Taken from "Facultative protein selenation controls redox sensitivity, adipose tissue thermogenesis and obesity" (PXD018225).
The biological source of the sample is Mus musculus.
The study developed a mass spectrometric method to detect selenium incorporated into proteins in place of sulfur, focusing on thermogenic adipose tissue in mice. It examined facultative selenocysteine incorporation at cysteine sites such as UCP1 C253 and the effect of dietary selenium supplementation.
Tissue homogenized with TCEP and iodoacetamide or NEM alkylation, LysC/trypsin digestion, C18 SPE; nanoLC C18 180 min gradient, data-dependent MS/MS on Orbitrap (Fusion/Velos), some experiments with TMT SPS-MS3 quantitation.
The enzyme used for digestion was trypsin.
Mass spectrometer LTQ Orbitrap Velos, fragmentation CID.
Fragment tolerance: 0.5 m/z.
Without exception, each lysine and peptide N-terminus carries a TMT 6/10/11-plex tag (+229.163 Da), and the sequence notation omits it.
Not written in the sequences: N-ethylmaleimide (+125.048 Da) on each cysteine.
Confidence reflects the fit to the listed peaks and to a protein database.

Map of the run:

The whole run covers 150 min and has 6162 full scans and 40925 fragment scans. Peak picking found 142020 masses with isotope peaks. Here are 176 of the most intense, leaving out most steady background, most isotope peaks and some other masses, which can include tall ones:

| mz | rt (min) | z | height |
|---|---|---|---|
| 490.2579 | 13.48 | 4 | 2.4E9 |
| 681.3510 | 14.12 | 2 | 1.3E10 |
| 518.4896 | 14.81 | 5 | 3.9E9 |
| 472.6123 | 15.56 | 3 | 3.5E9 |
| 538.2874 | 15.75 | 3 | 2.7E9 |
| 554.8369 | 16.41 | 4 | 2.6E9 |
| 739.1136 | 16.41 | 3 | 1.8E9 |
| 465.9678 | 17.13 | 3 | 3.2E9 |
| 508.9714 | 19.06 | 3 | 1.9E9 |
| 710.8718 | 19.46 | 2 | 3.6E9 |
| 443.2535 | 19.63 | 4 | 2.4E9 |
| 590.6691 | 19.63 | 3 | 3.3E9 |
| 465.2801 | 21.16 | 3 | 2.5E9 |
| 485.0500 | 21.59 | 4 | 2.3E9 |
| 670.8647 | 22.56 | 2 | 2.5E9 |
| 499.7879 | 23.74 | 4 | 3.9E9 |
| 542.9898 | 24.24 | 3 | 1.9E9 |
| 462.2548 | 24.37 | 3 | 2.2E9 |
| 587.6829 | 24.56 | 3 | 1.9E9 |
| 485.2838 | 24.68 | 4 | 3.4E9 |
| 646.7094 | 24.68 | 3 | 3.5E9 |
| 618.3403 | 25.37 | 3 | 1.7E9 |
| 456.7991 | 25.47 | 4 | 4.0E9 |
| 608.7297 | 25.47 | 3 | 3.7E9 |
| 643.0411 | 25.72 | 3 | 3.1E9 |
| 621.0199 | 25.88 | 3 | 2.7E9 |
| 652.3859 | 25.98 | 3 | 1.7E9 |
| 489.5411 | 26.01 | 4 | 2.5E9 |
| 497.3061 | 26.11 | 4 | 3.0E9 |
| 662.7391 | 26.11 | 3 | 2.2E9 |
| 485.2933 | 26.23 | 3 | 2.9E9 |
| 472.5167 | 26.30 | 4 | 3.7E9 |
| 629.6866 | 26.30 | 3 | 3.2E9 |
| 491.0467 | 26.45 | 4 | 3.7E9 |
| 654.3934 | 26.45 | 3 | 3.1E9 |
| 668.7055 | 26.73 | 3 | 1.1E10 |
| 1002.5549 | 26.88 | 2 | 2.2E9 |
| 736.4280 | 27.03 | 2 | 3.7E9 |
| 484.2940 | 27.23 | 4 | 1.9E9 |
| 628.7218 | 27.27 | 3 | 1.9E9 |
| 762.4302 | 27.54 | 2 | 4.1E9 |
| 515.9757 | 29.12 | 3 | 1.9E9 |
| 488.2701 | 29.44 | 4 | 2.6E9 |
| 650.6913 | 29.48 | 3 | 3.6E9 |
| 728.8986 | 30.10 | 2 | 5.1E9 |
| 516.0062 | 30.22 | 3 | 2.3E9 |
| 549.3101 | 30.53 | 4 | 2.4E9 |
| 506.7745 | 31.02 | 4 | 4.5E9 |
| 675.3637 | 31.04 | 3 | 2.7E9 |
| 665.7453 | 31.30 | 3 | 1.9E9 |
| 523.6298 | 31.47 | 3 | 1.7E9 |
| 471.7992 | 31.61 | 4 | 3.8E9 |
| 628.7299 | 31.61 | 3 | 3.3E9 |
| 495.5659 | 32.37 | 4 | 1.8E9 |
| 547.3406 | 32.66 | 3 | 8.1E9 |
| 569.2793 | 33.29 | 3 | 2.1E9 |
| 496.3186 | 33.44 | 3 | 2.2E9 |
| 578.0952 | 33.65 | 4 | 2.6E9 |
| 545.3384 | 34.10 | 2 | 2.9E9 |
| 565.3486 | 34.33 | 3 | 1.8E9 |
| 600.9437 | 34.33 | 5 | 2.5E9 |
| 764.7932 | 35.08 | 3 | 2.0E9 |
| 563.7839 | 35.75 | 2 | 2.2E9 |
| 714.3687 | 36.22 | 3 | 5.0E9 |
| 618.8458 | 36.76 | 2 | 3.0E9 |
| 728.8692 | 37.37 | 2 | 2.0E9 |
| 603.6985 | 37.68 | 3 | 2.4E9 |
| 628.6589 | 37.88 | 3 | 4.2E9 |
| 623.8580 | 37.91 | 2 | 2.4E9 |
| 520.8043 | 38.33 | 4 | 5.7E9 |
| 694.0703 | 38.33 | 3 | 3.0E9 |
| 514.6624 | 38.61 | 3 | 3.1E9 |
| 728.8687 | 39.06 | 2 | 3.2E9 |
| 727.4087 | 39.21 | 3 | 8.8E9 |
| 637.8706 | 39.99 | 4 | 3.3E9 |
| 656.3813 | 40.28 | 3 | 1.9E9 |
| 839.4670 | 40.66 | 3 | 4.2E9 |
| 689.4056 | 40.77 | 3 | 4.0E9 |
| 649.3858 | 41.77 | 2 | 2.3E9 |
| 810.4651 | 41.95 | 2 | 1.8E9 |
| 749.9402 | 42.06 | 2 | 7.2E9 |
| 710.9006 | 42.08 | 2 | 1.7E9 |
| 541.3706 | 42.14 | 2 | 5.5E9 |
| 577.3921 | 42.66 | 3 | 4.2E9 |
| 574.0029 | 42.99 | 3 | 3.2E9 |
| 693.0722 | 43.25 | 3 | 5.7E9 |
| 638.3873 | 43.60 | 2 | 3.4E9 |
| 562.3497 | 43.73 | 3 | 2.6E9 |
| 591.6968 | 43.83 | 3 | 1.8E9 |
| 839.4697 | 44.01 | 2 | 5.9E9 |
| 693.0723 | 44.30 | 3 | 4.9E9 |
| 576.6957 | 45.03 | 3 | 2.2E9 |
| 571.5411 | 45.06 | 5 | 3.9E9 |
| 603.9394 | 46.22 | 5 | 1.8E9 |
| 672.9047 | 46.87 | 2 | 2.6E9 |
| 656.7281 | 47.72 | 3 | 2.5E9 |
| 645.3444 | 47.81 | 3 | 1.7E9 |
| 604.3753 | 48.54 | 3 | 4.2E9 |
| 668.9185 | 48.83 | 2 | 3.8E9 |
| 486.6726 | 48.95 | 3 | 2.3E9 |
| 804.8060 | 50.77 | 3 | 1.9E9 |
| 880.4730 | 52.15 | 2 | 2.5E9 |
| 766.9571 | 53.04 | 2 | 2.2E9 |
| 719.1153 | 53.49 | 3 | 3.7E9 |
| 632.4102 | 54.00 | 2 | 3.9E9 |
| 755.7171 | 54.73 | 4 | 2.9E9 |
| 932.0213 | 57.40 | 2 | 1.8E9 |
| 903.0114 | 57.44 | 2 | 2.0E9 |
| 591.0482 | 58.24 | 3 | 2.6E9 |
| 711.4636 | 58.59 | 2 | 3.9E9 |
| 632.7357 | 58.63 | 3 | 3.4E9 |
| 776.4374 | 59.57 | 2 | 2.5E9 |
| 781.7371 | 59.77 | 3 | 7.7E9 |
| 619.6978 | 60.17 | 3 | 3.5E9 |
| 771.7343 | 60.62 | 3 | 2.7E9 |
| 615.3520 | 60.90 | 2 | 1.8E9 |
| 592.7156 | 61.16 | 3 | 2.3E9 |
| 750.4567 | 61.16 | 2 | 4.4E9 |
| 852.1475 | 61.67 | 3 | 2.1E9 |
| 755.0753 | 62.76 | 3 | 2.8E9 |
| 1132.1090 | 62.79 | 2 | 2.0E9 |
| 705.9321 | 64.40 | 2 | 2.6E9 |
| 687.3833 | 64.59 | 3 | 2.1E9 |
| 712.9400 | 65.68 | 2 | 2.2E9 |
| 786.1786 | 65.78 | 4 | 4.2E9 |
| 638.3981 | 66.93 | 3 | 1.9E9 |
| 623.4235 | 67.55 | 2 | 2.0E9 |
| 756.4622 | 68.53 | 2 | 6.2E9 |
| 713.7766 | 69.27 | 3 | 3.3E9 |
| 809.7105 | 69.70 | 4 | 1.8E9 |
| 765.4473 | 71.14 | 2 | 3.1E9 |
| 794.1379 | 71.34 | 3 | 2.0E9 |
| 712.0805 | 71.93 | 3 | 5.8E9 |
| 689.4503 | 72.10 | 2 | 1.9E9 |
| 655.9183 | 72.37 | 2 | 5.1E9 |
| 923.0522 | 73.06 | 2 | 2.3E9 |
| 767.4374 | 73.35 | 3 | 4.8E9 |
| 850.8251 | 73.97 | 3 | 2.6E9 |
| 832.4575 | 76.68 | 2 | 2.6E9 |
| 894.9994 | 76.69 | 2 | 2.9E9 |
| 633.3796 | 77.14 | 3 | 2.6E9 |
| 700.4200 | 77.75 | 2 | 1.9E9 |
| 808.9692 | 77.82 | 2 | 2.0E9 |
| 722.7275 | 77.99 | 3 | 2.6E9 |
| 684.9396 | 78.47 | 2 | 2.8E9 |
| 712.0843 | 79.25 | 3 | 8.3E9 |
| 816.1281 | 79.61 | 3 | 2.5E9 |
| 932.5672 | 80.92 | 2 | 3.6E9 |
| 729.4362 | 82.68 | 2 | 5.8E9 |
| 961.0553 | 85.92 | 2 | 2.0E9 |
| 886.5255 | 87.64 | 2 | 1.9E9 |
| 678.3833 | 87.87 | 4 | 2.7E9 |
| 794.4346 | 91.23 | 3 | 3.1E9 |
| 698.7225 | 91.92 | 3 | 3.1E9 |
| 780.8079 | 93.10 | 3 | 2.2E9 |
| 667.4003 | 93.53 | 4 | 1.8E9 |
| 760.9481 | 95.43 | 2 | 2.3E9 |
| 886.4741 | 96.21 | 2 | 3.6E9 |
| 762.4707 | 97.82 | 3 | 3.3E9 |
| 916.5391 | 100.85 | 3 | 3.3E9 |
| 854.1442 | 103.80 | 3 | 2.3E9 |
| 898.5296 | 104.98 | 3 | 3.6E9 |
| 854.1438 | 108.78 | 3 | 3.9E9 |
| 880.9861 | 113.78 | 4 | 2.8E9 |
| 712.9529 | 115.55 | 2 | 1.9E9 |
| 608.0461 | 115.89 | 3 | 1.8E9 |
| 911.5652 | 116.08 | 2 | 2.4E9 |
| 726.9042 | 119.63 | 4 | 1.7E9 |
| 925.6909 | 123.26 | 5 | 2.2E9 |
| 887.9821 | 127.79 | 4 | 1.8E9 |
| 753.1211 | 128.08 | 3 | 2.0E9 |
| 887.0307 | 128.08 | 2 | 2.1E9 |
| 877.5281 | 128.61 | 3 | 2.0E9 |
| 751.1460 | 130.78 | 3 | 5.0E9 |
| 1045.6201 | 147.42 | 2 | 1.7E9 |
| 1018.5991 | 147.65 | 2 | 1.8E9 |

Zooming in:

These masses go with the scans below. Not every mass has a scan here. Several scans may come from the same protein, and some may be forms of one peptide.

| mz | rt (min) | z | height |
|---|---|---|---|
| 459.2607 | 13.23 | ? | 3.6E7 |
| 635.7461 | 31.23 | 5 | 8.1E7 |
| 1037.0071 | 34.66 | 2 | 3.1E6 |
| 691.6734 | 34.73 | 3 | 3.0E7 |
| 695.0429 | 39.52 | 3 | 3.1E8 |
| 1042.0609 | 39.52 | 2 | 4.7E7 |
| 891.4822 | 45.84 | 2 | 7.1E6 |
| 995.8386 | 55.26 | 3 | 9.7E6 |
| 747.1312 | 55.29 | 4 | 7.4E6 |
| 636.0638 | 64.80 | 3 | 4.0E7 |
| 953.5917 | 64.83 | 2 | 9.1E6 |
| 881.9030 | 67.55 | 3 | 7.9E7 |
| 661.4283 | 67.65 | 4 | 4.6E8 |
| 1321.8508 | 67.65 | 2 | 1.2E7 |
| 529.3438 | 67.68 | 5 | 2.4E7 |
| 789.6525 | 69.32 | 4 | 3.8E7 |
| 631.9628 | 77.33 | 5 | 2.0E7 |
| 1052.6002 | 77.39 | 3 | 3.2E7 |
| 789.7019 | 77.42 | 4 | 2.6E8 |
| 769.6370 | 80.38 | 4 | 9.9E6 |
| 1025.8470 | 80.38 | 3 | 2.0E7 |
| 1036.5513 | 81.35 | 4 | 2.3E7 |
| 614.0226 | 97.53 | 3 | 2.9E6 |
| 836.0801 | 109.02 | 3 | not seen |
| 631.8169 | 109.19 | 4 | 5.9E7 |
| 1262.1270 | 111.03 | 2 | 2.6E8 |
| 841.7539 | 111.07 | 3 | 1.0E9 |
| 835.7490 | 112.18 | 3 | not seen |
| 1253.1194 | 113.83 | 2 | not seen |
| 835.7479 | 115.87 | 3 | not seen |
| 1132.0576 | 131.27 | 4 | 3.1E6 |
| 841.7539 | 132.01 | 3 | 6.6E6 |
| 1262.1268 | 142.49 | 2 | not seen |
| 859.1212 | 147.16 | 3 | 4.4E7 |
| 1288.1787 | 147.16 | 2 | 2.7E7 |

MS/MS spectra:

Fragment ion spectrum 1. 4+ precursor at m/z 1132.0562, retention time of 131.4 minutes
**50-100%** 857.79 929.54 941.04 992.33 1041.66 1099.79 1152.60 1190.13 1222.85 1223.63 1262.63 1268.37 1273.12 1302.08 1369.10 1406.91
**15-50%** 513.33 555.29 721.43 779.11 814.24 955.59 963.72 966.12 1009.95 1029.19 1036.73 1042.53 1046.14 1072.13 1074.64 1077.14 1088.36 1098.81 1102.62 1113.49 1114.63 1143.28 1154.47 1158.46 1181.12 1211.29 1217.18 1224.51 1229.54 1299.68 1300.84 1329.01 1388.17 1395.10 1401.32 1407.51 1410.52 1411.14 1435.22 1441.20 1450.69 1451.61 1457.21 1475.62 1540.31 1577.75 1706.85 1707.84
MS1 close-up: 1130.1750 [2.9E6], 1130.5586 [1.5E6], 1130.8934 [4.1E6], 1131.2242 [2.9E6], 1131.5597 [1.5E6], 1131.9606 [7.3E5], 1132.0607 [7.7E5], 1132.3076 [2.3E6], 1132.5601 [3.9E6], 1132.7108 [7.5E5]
Matched peaks: {"1041.66": "y18 2+", "1406.91": "b23 2+", "929.54": "y6", "1262.63": "b9", "1222.85": "b19 2+", "1300.84": "b21 2+", "513.33": "y2", "1706.85": "b12", "1707.84": "b12 13C", "1410.52": "y25 2+", "1577.75": "b11", "1401.32": "y25-H2O 2+", "963.72": "y16 2+", "779.11": "y20 3+", "555.29": "b3", "1098.81": "y19 2+"}
What it could be:
1) DPINLGFLYWEEPDDTGHDVGPDSPLMGSVISDVDHK [fairly high, 90%]

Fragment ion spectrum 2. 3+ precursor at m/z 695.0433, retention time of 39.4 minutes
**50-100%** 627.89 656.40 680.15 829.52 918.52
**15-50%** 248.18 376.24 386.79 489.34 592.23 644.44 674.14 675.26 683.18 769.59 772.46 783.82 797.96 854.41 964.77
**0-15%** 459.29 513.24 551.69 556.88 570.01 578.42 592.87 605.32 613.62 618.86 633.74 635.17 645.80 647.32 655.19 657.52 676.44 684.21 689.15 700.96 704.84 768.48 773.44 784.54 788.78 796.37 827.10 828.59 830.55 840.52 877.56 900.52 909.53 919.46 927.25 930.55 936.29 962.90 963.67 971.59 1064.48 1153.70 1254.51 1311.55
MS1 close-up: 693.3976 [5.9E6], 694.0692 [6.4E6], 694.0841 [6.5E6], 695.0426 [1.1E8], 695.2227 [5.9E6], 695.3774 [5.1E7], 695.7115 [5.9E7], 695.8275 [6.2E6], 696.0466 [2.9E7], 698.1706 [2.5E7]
Matched peaks: {"627.89": "b9 2+", "656.40": "b10 2+", "829.52": "y5", "772.46": "y4", "489.34": "y2", "376.24": "y1", "797.96": "b12 2+", "854.41": "b13 2+", "592.23": "b8 2+", "675.26": "y3", "386.79": "y4 2+", "1311.55": "b10", "513.24": "b6 2+", "830.55": "y5 13C", "689.15": "p-H2O 3+", "900.52": "y6", "773.44": "y4 13C", "556.88": "b7 2+", "1254.51": "b9", "647.32": "b10-H2O 2+", "618.86": "b9-H2O 2+", "1153.70": "y9-H2O", "676.44": "y3 13C", "704.84": "b11 2+", "971.59": "y7"}
What it could be:
1) CTTDHISAAGPWLK [high, 99%]

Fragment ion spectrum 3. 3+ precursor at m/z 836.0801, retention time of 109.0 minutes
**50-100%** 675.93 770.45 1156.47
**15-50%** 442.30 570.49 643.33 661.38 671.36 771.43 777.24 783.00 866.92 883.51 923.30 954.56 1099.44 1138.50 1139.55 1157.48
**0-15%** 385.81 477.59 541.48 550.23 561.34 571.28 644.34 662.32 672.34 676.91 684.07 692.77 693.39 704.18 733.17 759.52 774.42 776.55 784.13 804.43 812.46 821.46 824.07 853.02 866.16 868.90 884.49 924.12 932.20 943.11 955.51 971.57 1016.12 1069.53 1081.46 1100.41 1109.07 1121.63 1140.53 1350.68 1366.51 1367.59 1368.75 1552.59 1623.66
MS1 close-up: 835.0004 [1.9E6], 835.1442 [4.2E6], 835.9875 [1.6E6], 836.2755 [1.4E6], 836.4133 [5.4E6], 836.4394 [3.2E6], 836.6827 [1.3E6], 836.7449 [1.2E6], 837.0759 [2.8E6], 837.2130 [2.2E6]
Matched peaks: {"675.93": "b11 2+", "1156.47": "y9", "770.45": "b6", "661.38": "y5", "883.51": "b7", "671.36": "b5", "954.56": "b8", "1139.55": "y9-NH3", "1099.44": "y8", "643.33": "a5 or y5-H2O", "442.30": "b7 2+", "923.30": "b15 2+", "1138.50": "y9-H2O", "777.24": "y12 2+", "866.92": "b14 2+", "1157.48": "y9 13C", "771.43": "b6 13C", "1140.53": "y9-NH3 13C", "1109.07": "b18 2+", "812.46": "y13 2+", "385.81": "b6 2+", "662.32": "y5 13C", "692.77": "y10 2+", "1081.46": "y19 2+ or y8-H2O", "955.51": "b8 13C", "774.42": "y6", "884.49": "b7 13C", "550.23": "y8 2+", "1100.41": "y8 13C", "1552.59": "y12", "1016.12": "b17 2+", "1623.66": "y13", "868.90": "y14 2+", "943.11": "b16-H2O 2+", "672.34": "b5 13C", "1350.68": "b11", "1366.51": "y10-H2O"}
What it could be:
1) DVGGIVLAN(-nh3)ACGPCIGQWDR [medium, 75%]

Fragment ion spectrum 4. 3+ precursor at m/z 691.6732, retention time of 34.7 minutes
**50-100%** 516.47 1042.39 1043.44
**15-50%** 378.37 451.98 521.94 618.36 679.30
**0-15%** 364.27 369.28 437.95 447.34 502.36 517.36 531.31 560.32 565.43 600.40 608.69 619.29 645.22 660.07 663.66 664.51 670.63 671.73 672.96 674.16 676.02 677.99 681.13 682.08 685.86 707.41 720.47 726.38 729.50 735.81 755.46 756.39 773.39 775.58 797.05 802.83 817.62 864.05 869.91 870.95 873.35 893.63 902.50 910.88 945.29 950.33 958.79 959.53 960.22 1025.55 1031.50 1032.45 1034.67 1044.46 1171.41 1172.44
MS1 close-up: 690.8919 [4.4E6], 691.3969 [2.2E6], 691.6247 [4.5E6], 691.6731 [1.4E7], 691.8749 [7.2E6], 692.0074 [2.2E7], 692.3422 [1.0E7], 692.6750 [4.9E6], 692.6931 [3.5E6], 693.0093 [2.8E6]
Matched peaks: {"516.47": "b7 2+", "1042.39": "y8", "378.37": "b5 2+", "521.94": "y8 2+", "451.98": "b6 2+", "618.36": "b4", "755.46": "b5", "729.50": "y5", "660.07": "y10 2+", "1171.41": "y9", "685.86": "p-H2O 3+", "1031.50": "b7", "672.96": "b10 2+", "531.31": "b3", "756.39": "b5 13C", "945.29": "y7", "619.29": "b4 13C", "600.40": "b4-H2O", "902.50": "b6"}
What it could be:
1) VAMSHFEPSEYIRYD [high, 99%]

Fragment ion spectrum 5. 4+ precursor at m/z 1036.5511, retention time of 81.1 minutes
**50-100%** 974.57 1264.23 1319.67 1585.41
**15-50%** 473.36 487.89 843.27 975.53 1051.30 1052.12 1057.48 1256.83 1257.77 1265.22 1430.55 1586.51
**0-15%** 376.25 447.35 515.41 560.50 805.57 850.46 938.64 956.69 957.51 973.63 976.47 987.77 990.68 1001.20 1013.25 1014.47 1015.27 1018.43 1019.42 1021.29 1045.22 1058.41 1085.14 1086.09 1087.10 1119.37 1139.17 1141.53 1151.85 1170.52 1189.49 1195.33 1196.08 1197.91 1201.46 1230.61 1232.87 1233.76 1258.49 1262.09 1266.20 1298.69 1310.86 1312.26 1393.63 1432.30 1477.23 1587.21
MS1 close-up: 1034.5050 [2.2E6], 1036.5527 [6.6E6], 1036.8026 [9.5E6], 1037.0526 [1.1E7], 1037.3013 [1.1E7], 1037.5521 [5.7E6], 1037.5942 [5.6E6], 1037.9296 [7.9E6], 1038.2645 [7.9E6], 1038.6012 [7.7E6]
Matched peaks: {"1585.41": "b24 2+", "1264.23": "b18 2+", "974.57": "y7", "1051.30": "y15 2+", "473.36": "b2", "975.53": "y7 13C", "487.89": "y7 2+", "1021.29": "b16 2+", "987.77": "y14 2+", "376.25": "y1", "447.35": "y2", "1230.61": "b9", "560.50": "y3", "1393.63": "b10"}
What it could be:
1) GWVLGPNNYYSFASQQQKPEDSTIPSTELAK [fairly high, 90%]

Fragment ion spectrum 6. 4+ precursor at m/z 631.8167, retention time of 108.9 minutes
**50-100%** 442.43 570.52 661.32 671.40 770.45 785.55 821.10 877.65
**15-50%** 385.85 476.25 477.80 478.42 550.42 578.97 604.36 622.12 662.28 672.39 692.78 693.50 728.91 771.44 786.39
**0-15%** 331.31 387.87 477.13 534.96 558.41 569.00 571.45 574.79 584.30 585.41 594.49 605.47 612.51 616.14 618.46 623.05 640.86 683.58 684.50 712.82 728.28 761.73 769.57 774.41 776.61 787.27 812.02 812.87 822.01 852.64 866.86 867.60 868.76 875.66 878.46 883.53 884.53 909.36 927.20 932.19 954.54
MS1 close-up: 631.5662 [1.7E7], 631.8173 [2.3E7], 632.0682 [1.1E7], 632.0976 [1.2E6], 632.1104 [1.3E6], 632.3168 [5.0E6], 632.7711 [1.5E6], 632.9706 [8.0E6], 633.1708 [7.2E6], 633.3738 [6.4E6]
Matched peaks: {"785.55": "y12 2+", "570.52": "b10 2+", "821.10": "y13 2+", "442.43": "b7 2+", "661.32": "y5", "877.65": "y14 2+", "770.45": "b6", "671.40": "b5", "692.78": "y10 2+", "662.28": "y5 13C", "476.25": "y3", "578.97": "y9 2+", "550.42": "y8 2+", "604.36": "y4", "771.44": "b6 13C", "672.39": "b5 13C", "875.66": "b14 2+", "927.20": "y15 2+", "558.41": "b4", "728.28": "y11 2+", "684.50": "b11 2+", "774.41": "y6", "932.19": "b15 2+", "387.87": "y6 2+", "605.47": "y4 13C", "712.82": "b12 2+", "954.54": "b8", "331.31": "y5 2+", "883.53": "b7", "812.02": "y13-H2O 2+", "477.13": "y3 13C", "884.53": "b7 13C"}
What it could be:
1) DVGGIVLANACGPCIGQWDR with an M+1 precursor [high, 99%]

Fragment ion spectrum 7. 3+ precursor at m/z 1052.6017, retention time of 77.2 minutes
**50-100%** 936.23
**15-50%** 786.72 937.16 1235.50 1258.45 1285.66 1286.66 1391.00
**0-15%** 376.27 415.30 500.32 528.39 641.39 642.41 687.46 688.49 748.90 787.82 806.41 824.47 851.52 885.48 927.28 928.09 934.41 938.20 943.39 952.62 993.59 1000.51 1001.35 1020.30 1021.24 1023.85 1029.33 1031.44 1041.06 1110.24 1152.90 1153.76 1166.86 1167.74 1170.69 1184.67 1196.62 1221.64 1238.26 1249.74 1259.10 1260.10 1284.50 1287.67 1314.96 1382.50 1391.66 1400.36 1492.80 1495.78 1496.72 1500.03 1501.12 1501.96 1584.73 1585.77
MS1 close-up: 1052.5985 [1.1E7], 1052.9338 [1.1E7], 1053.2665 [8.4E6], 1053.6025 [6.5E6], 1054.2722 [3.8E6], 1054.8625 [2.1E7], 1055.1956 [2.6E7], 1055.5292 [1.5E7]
Matched peaks: {"936.23": "y12 2+", "1285.66": "b10", "1286.66": "b10 13C", "1258.45": "y18 2+", "1391.00": "b21 2+ or y21-H2O 2+", "786.72": "y9 2+", "1235.50": "b18 2+", "641.39": "b4", "687.46": "y4", "1166.86": "b17 2+", "927.28": "y12-H2O 2+", "376.27": "y1", "528.39": "b3", "1110.24": "b16 2+", "824.47": "y5", "1584.73": "b13", "642.41": "b4 13C", "688.49": "y4 13C", "1314.96": "y19 2+", "993.59": "y13 2+", "806.41": "y5-H2O", "415.30": "b2", "1029.33": "y14 2+", "1585.77": "b13 13C", "1170.69": "b9", "500.32": "a3", "851.52": "b6", "952.62": "b7"}
What it could be:
1) QGLLPLTFADPSDYNKIHPVDK [high, 99%]

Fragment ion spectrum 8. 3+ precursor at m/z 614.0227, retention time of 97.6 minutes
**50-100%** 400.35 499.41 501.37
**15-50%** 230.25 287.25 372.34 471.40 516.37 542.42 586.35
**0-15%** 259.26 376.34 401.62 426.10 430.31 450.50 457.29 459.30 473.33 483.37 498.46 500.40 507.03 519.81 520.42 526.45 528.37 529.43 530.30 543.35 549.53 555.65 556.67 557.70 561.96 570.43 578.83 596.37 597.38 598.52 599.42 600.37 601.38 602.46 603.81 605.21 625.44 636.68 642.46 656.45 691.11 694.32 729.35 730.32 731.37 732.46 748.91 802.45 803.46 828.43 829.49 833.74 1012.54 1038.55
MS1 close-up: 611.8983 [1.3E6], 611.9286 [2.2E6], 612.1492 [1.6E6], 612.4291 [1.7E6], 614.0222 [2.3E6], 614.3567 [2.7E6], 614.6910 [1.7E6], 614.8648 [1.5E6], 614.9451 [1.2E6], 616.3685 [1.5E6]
Matched peaks: {"400.35": "b2", "372.34": "a2", "471.40": "y8 2+", "230.25": "y3 2+", "802.45": "b6", "600.37": "b4", "803.46": "b6 13C", "450.50": "b7 2+", "729.35": "y6", "519.81": "y9 2+", "731.37": "b5", "530.30": "y4", "828.43": "y7", "732.46": "b5 13C", "1012.54": "b8", "1038.55": "y9"}
What it could be:
1) LGSIMAPLVQAAFHR [high, 99%]

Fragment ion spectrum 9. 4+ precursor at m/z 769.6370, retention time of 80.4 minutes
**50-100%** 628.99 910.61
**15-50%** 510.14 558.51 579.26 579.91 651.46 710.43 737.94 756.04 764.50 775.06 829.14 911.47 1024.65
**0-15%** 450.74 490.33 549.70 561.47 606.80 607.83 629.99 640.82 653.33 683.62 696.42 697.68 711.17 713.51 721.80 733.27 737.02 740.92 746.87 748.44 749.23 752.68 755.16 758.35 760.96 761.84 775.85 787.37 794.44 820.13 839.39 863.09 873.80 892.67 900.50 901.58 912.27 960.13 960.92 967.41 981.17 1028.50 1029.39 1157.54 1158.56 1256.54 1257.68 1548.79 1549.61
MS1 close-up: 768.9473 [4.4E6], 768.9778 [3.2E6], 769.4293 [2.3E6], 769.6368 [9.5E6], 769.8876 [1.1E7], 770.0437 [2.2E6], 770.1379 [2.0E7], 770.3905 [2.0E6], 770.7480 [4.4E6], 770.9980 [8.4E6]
Matched peaks: {"910.61": "y13 2+", "628.99": "b8 2+", "651.46": "y9 2+", "829.14": "y12 2+", "764.50": "y11 2+", "579.26": "b7 2+", "558.51": "y8 2+", "510.14": "y11 3+ or y7 2+", "775.06": "b10 2+", "1024.65": "y15 2+", "710.43": "b9 2+", "900.50": "b5", "1157.54": "b7", "1256.54": "b8", "960.13": "y14 2+", "981.17": "b13 2+", "1158.56": "b7 13C", "1257.68": "b8 13C", "787.37": "b4", "1548.79": "b10", "1028.50": "b6", "1549.61": "b10 13C", "490.33": "y2", "561.47": "y3"}
What it could be:
1) LSECLQEVYEPEWPGRDEANK [high, 99%]

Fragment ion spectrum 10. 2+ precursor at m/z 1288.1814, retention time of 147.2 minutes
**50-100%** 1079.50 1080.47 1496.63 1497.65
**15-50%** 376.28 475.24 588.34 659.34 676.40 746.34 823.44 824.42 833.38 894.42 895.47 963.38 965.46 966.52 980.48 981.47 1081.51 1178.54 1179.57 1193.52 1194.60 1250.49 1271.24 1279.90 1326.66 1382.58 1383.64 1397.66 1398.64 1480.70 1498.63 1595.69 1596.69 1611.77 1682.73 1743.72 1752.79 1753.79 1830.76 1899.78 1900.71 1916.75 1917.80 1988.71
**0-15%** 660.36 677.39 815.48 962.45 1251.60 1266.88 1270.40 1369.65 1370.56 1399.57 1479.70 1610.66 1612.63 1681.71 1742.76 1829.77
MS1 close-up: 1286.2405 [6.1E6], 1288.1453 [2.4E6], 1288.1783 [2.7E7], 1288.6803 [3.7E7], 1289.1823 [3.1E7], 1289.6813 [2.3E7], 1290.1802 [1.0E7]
Matched peaks: {"1079.50": "y8 or b8", "1496.63": "y12", "1178.54": "y9", "894.42": "y6", "980.48": "b7", "1382.58": "y11", "1193.52": "b9", "823.44": "y5", "659.34": "b4", "676.40": "y4", "1397.66": "b11", "965.46": "y7", "981.47": "b7 13C", "746.34": "b5", "833.38": "b6", "1595.69": "y13", "895.47": "y6 13C", "966.52": "y7 13C", "963.38": "b7-NH3", "588.34": "b3", "1752.79": "b15", "1250.49": "b10", "824.42": "y5 13C", "1899.78": "b16 or y16-NH3", "376.28": "y1", "475.24": "b2", "962.45": "b7-H2O", "1610.66": "b13", "677.39": "y4 13C", "1681.71": "b14", "1251.60": "b10 13C", "1369.65": "a11", "815.48": "b6-H2O", "1479.70": "b12-NH3 or y12-NH3", "660.36": "b4 13C", "1742.76": "y14", "1829.77": "y15"}
What it could be:
1) MNLASSFVNGFVNAAFGQDK [high, 99%]

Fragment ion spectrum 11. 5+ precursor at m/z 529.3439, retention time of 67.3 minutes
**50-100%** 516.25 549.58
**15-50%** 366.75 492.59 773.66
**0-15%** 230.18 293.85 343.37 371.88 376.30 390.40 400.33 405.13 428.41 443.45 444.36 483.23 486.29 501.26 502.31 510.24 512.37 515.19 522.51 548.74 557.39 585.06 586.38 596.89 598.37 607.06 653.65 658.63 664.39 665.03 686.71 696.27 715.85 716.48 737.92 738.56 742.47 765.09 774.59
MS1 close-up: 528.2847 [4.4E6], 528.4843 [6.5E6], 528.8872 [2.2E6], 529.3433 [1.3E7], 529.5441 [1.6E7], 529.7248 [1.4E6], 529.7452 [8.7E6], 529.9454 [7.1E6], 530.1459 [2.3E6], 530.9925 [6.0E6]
Matched peaks: {"549.58": "y6 2+", "773.66": "b10 2+", "585.06": "y7 2+", "501.26": "y5 2+", "653.65": "y12 3+", "664.39": "b8 2+", "586.38": "y3", "715.85": "y9 2+", "737.92": "b9 2+", "557.39": "b3"}
What it could be:
1) LTIQGLKDFAPGKPLK [high, 99%]

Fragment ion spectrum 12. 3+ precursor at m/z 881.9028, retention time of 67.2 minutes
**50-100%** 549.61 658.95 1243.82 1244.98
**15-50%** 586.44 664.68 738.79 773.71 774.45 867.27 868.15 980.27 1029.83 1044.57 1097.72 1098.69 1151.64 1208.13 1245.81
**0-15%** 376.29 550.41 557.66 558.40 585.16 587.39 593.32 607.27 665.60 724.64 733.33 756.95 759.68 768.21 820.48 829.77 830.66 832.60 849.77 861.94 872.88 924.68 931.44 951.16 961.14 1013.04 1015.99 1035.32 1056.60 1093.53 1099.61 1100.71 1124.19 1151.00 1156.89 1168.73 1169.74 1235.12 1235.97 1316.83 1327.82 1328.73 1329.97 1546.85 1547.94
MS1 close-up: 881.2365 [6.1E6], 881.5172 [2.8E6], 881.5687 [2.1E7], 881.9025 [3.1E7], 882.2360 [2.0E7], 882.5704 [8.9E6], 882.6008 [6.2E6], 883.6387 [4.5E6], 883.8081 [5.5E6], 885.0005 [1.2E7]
Matched peaks: {"549.61": "y6 2+", "664.68": "b8 2+", "586.44": "y3", "773.71": "b10 2+", "1097.72": "y6", "607.27": "b7 2+", "1327.82": "b8", "587.39": "y3 13C", "585.16": "y7 2+", "376.29": "y1", "1151.00": "y15 2+", "951.16": "y11 2+", "1168.73": "y7"}
What it could be:
1) LTIQGLKDFAPGKPLK with an M+1 precursor [medium, 75%]
2) LTIQ(deam)GLKDFAPGKPLK [very low, 25%]

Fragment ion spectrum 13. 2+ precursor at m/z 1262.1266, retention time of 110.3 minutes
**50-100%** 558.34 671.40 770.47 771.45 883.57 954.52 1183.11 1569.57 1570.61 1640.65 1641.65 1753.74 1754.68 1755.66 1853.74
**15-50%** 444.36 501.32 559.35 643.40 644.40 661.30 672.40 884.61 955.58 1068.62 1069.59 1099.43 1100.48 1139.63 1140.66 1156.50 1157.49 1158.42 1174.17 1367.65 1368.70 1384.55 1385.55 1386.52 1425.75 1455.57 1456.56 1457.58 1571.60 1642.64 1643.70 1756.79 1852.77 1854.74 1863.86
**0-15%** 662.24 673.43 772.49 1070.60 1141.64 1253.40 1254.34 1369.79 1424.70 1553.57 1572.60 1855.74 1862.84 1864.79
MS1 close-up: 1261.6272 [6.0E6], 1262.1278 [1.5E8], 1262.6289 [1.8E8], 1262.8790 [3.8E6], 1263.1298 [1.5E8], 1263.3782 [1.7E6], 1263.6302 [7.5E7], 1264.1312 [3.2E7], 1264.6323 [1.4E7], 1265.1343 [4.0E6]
Matched peaks: {"770.47": "b6", "883.57": "b7", "671.40": "b5", "1640.65": "y13", "1753.74": "y14", "1569.57": "y12", "771.45": "b6 13C", "558.34": "b4", "954.52": "b8", "884.61": "b7 13C", "1156.50": "y9", "643.40": "a5", "1139.63": "b10", "1384.55": "y10", "1157.49": "y9 13C", "1068.62": "b9", "955.58": "b8 13C", "1852.77": "y15", "1455.57": "y11", "1140.66": "b10 13C", "672.40": "b5 13C", "661.30": "y5", "1367.65": "b11", "1099.43": "y8", "1368.70": "b11 13C", "559.35": "b4 13C", "1100.48": "y8 13C", "501.32": "b3", "1863.86": "b15 13C", "444.36": "b2", "1862.84": "b15", "1424.70": "b12", "662.24": "y5 13C", "1253.40": "p-H2O 2+"}
What it could be:
1) DVGGIVLANACGPCIGQWDR [high, 99%]

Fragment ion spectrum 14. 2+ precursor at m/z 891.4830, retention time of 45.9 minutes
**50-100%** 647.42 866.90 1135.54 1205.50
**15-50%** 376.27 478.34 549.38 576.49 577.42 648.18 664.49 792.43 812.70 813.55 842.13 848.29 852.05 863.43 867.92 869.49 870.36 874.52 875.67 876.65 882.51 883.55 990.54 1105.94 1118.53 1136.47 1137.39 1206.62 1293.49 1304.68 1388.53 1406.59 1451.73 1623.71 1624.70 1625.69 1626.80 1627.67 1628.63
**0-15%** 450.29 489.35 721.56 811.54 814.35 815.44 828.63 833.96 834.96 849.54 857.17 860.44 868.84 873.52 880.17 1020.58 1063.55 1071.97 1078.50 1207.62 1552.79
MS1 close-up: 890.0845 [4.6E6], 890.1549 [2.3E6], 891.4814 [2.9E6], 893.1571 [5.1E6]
Matched peaks: {"1135.54": "b8", "647.42": "y4", "1205.50": "y9", "882.51": "p-H2O 2+", "1118.53": "y8", "577.42": "b3", "376.27": "y1", "478.34": "b2", "990.54": "y6", "1136.47": "b8 13C", "792.43": "b6", "1304.68": "y10", "1406.59": "b11", "664.49": "b4", "1451.73": "y11", "1293.49": "b10", "576.49": "y3", "549.38": "a3", "489.35": "y2", "450.29": "a2", "1020.58": "b7"}
What it could be:
1) TFVSGACDASIK [high, 99%]

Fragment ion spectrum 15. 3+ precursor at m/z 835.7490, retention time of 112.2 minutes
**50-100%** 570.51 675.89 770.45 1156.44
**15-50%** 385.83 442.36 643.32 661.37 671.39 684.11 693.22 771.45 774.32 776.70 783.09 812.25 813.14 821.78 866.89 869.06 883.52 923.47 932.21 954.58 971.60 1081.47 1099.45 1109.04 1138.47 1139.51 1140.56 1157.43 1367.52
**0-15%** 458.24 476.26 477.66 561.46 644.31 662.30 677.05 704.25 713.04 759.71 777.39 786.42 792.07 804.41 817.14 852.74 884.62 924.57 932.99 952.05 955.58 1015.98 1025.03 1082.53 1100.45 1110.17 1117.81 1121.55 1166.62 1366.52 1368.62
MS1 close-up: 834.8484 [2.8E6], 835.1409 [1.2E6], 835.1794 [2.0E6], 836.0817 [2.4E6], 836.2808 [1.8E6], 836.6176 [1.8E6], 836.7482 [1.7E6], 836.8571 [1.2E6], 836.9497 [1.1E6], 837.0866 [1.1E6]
Matched peaks: no ion series assigned
What it could be: no reliable match

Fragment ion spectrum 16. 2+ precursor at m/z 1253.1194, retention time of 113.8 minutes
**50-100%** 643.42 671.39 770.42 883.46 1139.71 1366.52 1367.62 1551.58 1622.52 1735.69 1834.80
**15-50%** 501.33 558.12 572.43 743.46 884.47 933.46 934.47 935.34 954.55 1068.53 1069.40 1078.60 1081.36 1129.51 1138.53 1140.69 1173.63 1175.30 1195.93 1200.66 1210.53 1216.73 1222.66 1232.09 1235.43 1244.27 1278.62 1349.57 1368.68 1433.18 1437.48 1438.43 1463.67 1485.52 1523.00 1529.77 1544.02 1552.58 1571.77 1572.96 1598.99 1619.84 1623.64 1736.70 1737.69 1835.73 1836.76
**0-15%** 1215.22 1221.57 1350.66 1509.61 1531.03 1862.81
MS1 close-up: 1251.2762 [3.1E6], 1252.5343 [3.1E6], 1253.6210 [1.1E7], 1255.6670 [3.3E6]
Compared with scan 13, this peptide measures about 18.01 Da lighter. Recurring here: scan 13's b4, b5, b6, b7, b8, b9, b10 and b15. Moved by the same mass: scan 13's y8 to 1081.36, y9 to 1138.53, y10 to 1366.52, y11 to 1437.48, y12 to 1551.58.
Matched peaks: {"770.42": "b6", "1622.52": "y13", "883.46": "b7", "1834.80": "y15", "671.39": "b5", "1366.52": "y10", "1735.69": "y14", "1139.71": "b10", "1551.58": "y12", "643.42": "y5 or a5", "1068.53": "b9", "1138.53": "y9", "1437.48": "y11", "1623.64": "y13 13C", "558.12": "b4", "954.55": "b8", "1552.58": "y12 13C", "1244.27": "p-H2O 2+", "884.47": "b7 13C", "1736.70": "y14 13C", "1081.36": "y8", "1835.73": "y15 13C", "1069.40": "b9 13C", "1438.43": "y11 13C", "1349.57": "b11-H2O or y10-NH3", "1140.69": "b10 13C", "501.33": "b3", "1862.81": "b15"}
What it could be:
1) DVGGIVLANACGPCIGQWD(-h2o)R [medium, 80%]

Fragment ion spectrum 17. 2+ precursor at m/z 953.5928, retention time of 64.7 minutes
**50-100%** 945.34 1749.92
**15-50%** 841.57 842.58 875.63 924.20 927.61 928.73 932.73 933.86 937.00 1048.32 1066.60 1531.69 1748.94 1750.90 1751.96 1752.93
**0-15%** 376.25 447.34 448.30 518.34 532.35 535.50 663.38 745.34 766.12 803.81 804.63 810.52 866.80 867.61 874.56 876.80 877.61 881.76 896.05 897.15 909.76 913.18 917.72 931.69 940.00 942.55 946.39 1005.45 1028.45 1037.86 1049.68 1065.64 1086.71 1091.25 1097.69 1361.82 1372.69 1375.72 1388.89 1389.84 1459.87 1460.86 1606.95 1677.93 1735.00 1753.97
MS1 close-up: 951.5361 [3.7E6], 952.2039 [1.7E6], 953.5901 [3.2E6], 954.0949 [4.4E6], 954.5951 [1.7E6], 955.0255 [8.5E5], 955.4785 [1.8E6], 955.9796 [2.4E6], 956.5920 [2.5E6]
Matched peaks: {"841.57": "y6", "909.76": "b6", "810.52": "b5", "1460.86": "b11 13C", "1459.87": "b11", "1065.64": "b7", "448.30": "b2", "518.34": "y3", "376.25": "y1", "447.34": "y2", "663.38": "b4", "766.12": "b12 2+", "1388.89": "b10", "803.81": "y12 2+", "535.50": "b3", "881.76": "a6"}
What it could be:
1) AFSQFVRPLIAAK [high, 99%]

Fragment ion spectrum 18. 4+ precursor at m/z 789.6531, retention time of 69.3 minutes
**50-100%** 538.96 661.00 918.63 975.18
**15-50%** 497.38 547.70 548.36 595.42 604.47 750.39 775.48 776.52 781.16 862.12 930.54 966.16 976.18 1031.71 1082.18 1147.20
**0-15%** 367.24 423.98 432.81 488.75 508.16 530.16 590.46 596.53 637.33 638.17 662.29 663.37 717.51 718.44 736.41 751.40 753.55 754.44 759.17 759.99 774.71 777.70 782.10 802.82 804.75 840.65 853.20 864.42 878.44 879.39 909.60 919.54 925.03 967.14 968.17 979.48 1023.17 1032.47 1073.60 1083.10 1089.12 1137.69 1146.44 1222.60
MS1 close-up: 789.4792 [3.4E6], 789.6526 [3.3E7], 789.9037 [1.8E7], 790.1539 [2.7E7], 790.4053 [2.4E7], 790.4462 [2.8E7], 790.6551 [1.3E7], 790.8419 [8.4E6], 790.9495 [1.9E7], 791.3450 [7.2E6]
Matched peaks: {"975.18": "y15 2+", "918.63": "y14 2+", "661.00": "b10 2+", "862.12": "y13 2+", "1031.71": "y16 2+", "604.47": "b9 2+", "1082.18": "y17 2+", "497.38": "b7 2+", "547.70": "b8 2+", "750.39": "y5", "840.65": "b20 3+", "637.33": "y4", "804.75": "y12 2+", "432.81": "b6 2+", "367.24": "b1", "717.51": "b11 2+", "1222.60": "y9", "508.16": "y3", "751.40": "y5 13C", "864.42": "b6", "736.41": "b5", "1089.12": "b17 2+", "979.48": "y7", "878.44": "y6", "638.17": "y4 13C", "1146.44": "y18 2+"}
What it could be:
1) HPNGTQETILLN(deam)HTFNETQIEWFR [medium, 80%]
2) HPNGTQETILLNHTFN(deam)ETQIEWFR [very low, 15%]

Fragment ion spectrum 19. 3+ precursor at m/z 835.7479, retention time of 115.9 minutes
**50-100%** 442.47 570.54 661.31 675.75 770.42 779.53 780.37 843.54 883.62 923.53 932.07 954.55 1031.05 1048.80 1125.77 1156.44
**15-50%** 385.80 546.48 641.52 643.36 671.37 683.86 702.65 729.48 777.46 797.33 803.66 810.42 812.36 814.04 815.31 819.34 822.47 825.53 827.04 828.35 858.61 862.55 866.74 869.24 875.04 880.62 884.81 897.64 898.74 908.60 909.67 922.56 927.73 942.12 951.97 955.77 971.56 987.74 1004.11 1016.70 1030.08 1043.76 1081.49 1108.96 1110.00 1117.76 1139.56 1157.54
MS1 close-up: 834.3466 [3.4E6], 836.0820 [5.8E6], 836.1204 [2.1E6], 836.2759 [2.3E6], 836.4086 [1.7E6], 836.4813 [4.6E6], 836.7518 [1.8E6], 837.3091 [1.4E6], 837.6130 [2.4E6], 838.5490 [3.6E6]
Matched peaks: no ion series assigned
What it could be: no reliable match

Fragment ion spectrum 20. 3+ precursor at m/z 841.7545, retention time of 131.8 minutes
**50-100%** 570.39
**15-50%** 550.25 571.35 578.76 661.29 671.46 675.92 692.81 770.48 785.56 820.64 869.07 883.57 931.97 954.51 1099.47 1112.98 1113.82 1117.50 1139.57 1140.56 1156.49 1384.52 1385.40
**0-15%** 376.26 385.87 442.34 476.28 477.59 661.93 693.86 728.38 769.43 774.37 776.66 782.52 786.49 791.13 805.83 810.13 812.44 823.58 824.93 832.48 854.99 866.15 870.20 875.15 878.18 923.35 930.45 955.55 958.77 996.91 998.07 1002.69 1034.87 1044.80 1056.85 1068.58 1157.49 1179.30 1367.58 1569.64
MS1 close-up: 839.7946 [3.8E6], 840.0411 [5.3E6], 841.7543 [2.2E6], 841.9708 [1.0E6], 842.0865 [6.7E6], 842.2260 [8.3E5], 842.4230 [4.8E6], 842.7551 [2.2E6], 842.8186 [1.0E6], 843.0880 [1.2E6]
Same neutral mass as scan 13, at another charge, but 22 min later. The peaks in common include scan 13's b8, b9, b10, y5, y8, y9, y10 and y12.
Matched peaks: {"570.39": "b10 2+", "661.29": "y5", "1156.49": "y9", "770.48": "b6", "692.81": "y10 2+", "954.51": "b8", "1099.47": "y8", "883.57": "b7", "931.97": "b15 2+", "785.56": "y12 2+", "1384.52": "y10", "550.25": "y8 2+", "1117.50": "b18 2+", "671.46": "b5", "1139.57": "b10", "578.76": "y9 2+", "1385.40": "y10 13C", "1068.58": "b9", "1157.49": "y9 13C", "728.38": "y11 2+", "1367.58": "y10-NH3 or b11", "1569.64": "y12", "476.28": "y3", "774.37": "y6", "955.55": "b8 13C"}
What it could be:
1) DVGGIVLANACGPCIGQWDR [high, 99%]

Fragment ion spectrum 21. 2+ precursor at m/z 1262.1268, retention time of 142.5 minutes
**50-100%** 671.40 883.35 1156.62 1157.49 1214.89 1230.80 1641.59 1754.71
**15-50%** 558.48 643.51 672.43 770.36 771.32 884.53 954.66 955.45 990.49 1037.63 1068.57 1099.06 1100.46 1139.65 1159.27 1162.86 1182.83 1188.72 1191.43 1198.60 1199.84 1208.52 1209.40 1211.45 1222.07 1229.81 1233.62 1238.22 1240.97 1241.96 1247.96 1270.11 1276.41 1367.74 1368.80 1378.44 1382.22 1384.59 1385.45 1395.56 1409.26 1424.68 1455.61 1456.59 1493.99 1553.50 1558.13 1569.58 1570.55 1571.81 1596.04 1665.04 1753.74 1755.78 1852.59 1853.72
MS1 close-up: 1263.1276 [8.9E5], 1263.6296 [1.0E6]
Same precursor as scan 13, but 32 min later. Recurring here: scan 13's b10, b11, b12, y9, y10, y11, y12 and y14.
Matched peaks: {"1156.62": "y9", "1754.71": "y14 13C", "671.40": "b5", "1753.74": "y14", "770.36": "b6", "1569.58": "y12", "1384.59": "y10", "1068.57": "b9", "1139.65": "b10", "672.43": "b5 13C", "771.32": "b6 13C", "1385.45": "y10 13C", "954.66": "b8", "1455.61": "y11", "1424.68": "b12", "1367.74": "b11", "1368.80": "b11 13C"}
What it could be:
1) DVGGIVLANACGPCIGQWDR [fairly high, 90%]

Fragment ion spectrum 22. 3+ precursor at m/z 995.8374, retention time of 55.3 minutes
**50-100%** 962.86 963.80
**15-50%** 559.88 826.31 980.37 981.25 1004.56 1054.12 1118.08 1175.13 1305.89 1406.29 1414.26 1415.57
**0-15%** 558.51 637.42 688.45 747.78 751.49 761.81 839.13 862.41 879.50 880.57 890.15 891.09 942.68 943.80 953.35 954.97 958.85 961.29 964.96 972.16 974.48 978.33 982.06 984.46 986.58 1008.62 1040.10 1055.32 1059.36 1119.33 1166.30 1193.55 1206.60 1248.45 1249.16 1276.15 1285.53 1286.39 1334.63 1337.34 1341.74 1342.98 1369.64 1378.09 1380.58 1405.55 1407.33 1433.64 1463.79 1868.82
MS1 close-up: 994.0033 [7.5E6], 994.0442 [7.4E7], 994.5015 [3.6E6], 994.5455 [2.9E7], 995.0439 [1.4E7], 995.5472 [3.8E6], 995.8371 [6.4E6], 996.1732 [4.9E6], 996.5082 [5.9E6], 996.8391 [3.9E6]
Matched peaks: {"559.88": "b6 2+", "1054.12": "b13 2+", "1118.08": "b14 2+", "826.31": "b10 2+", "1004.56": "b12 2+", "1305.89": "b17 2+", "1175.13": "b15 2+", "1248.45": "b16 2+", "1285.53": "y16 2+", "688.45": "b8 2+", "862.41": "y5-NH3", "978.33": "y6", "879.50": "y5", "1334.63": "y8", "986.58": "b5-NH3", "637.42": "y3", "761.81": "b9 2+", "751.49": "y4", "880.57": "y5 13C", "1206.60": "y7", "1166.30": "b15-H2O 2+", "1463.79": "y9"}
What it could be:
1) ADETKDEQFEQCVQNFNK [high, 99%]

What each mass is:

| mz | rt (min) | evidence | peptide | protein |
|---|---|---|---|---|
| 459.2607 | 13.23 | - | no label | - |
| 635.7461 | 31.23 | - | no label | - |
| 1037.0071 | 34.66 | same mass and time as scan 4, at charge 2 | VAMSHFEPSEYIRYD | Aco2 |
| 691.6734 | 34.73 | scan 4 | VAMSHFEPSEYIRYD | Aco2 |
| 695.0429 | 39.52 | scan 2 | CTTDHISAAGPWLK | Aco2 |
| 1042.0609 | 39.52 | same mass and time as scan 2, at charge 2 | CTTDHISAAGPWLK | Aco2 |
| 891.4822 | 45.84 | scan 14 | TFVSGACDASIK | Gnb2 |
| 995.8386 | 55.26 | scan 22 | ADETKDEQFEQCVQNFNK | Bin1 |
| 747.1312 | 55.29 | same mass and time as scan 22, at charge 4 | ADETKDEQFEQCVQNFNK | Bin1 |
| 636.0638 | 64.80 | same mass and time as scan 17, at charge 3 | AFSQFVRPLIAAK | Chd4 |
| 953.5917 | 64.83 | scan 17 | AFSQFVRPLIAAK | Chd4 |
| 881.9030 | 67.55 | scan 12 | LTIQGLKDFAPGKPLK with an M+1 precursor (uncertain) | Aco2 |
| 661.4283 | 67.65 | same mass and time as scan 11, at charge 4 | LTIQGLKDFAPGKPLK | Aco2 |
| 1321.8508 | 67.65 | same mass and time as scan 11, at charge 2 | LTIQGLKDFAPGKPLK | Aco2 |
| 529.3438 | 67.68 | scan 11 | LTIQGLKDFAPGKPLK | Aco2 |
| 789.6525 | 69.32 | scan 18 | HPNGTQETILLN(deam)HTFNETQIEWFR (site uncertain) | Aco2 |
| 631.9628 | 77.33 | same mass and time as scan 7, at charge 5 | QGLLPLTFADPSDYNKIHPVDK | Aco2 |
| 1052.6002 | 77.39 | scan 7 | QGLLPLTFADPSDYNKIHPVDK | Aco2 |
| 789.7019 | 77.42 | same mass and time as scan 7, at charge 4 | QGLLPLTFADPSDYNKIHPVDK | Aco2 |
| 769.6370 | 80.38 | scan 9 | LSECLQEVYEPEWPGRDEANK | Bin1 |
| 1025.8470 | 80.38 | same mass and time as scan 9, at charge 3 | LSECLQEVYEPEWPGRDEANK | Bin1 |
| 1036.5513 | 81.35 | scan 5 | GWVLGPNNYYSFASQQQKPEDSTIPSTELAK | Psmd8 |
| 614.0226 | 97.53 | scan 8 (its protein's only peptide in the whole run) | LGSIMAPLVQAAFHR | Adamts2 (rests on one peptide) |
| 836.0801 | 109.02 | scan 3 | DVGGIVLAN(-nh3)ACGPCIGQWDR (uncertain) | Aco2, if the peptide is right |
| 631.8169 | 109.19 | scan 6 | DVGGIVLANACGPCIGQWDR with an M+1 precursor | Aco2 |
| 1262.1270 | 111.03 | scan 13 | DVGGIVLANACGPCIGQWDR | Aco2 |
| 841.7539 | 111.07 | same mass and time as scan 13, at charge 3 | DVGGIVLANACGPCIGQWDR | Aco2 |
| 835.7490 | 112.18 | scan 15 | no label | - |
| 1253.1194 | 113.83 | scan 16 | DVGGIVLANACGPCIGQWD(-h2o)R (uncertain) | Aco2, if the peptide is right |
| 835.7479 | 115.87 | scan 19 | no label | - |
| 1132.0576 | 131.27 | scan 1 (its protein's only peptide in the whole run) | DPINLGFLYWEEPDDTGHDVGPDSPLMGSVISDVDHK | Enpp5 (rests on one peptide) |
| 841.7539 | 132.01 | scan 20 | DVGGIVLANACGPCIGQWDR | Aco2 |
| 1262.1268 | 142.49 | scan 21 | DVGGIVLANACGPCIGQWDR | Aco2 |
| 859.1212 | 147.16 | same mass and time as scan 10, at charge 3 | MNLASSFVNGFVNAAFGQDK | Psmd2 |
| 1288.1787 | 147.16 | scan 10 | MNLASSFVNGFVNAAFGQDK | Psmd2 |

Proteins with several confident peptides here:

- Scans 2, 4, 6, 7, 11, 12, 13, 18, 20 and 21: 6 peptides of Aconitate hydratase, mitochondrial (Aco2, Q99KI0). These scans cover residues 32-46, 438-457, 592-605, 702-739 and 744-767 of its 780 residues. Scans 3 and 16 may belong here too.
- Scans 9 and 22: 2 peptides of Myc box-dependent-interacting protein 1 (Bin1, O08539). These scans cover residues 36-53 and 82-102 of its 588 residues.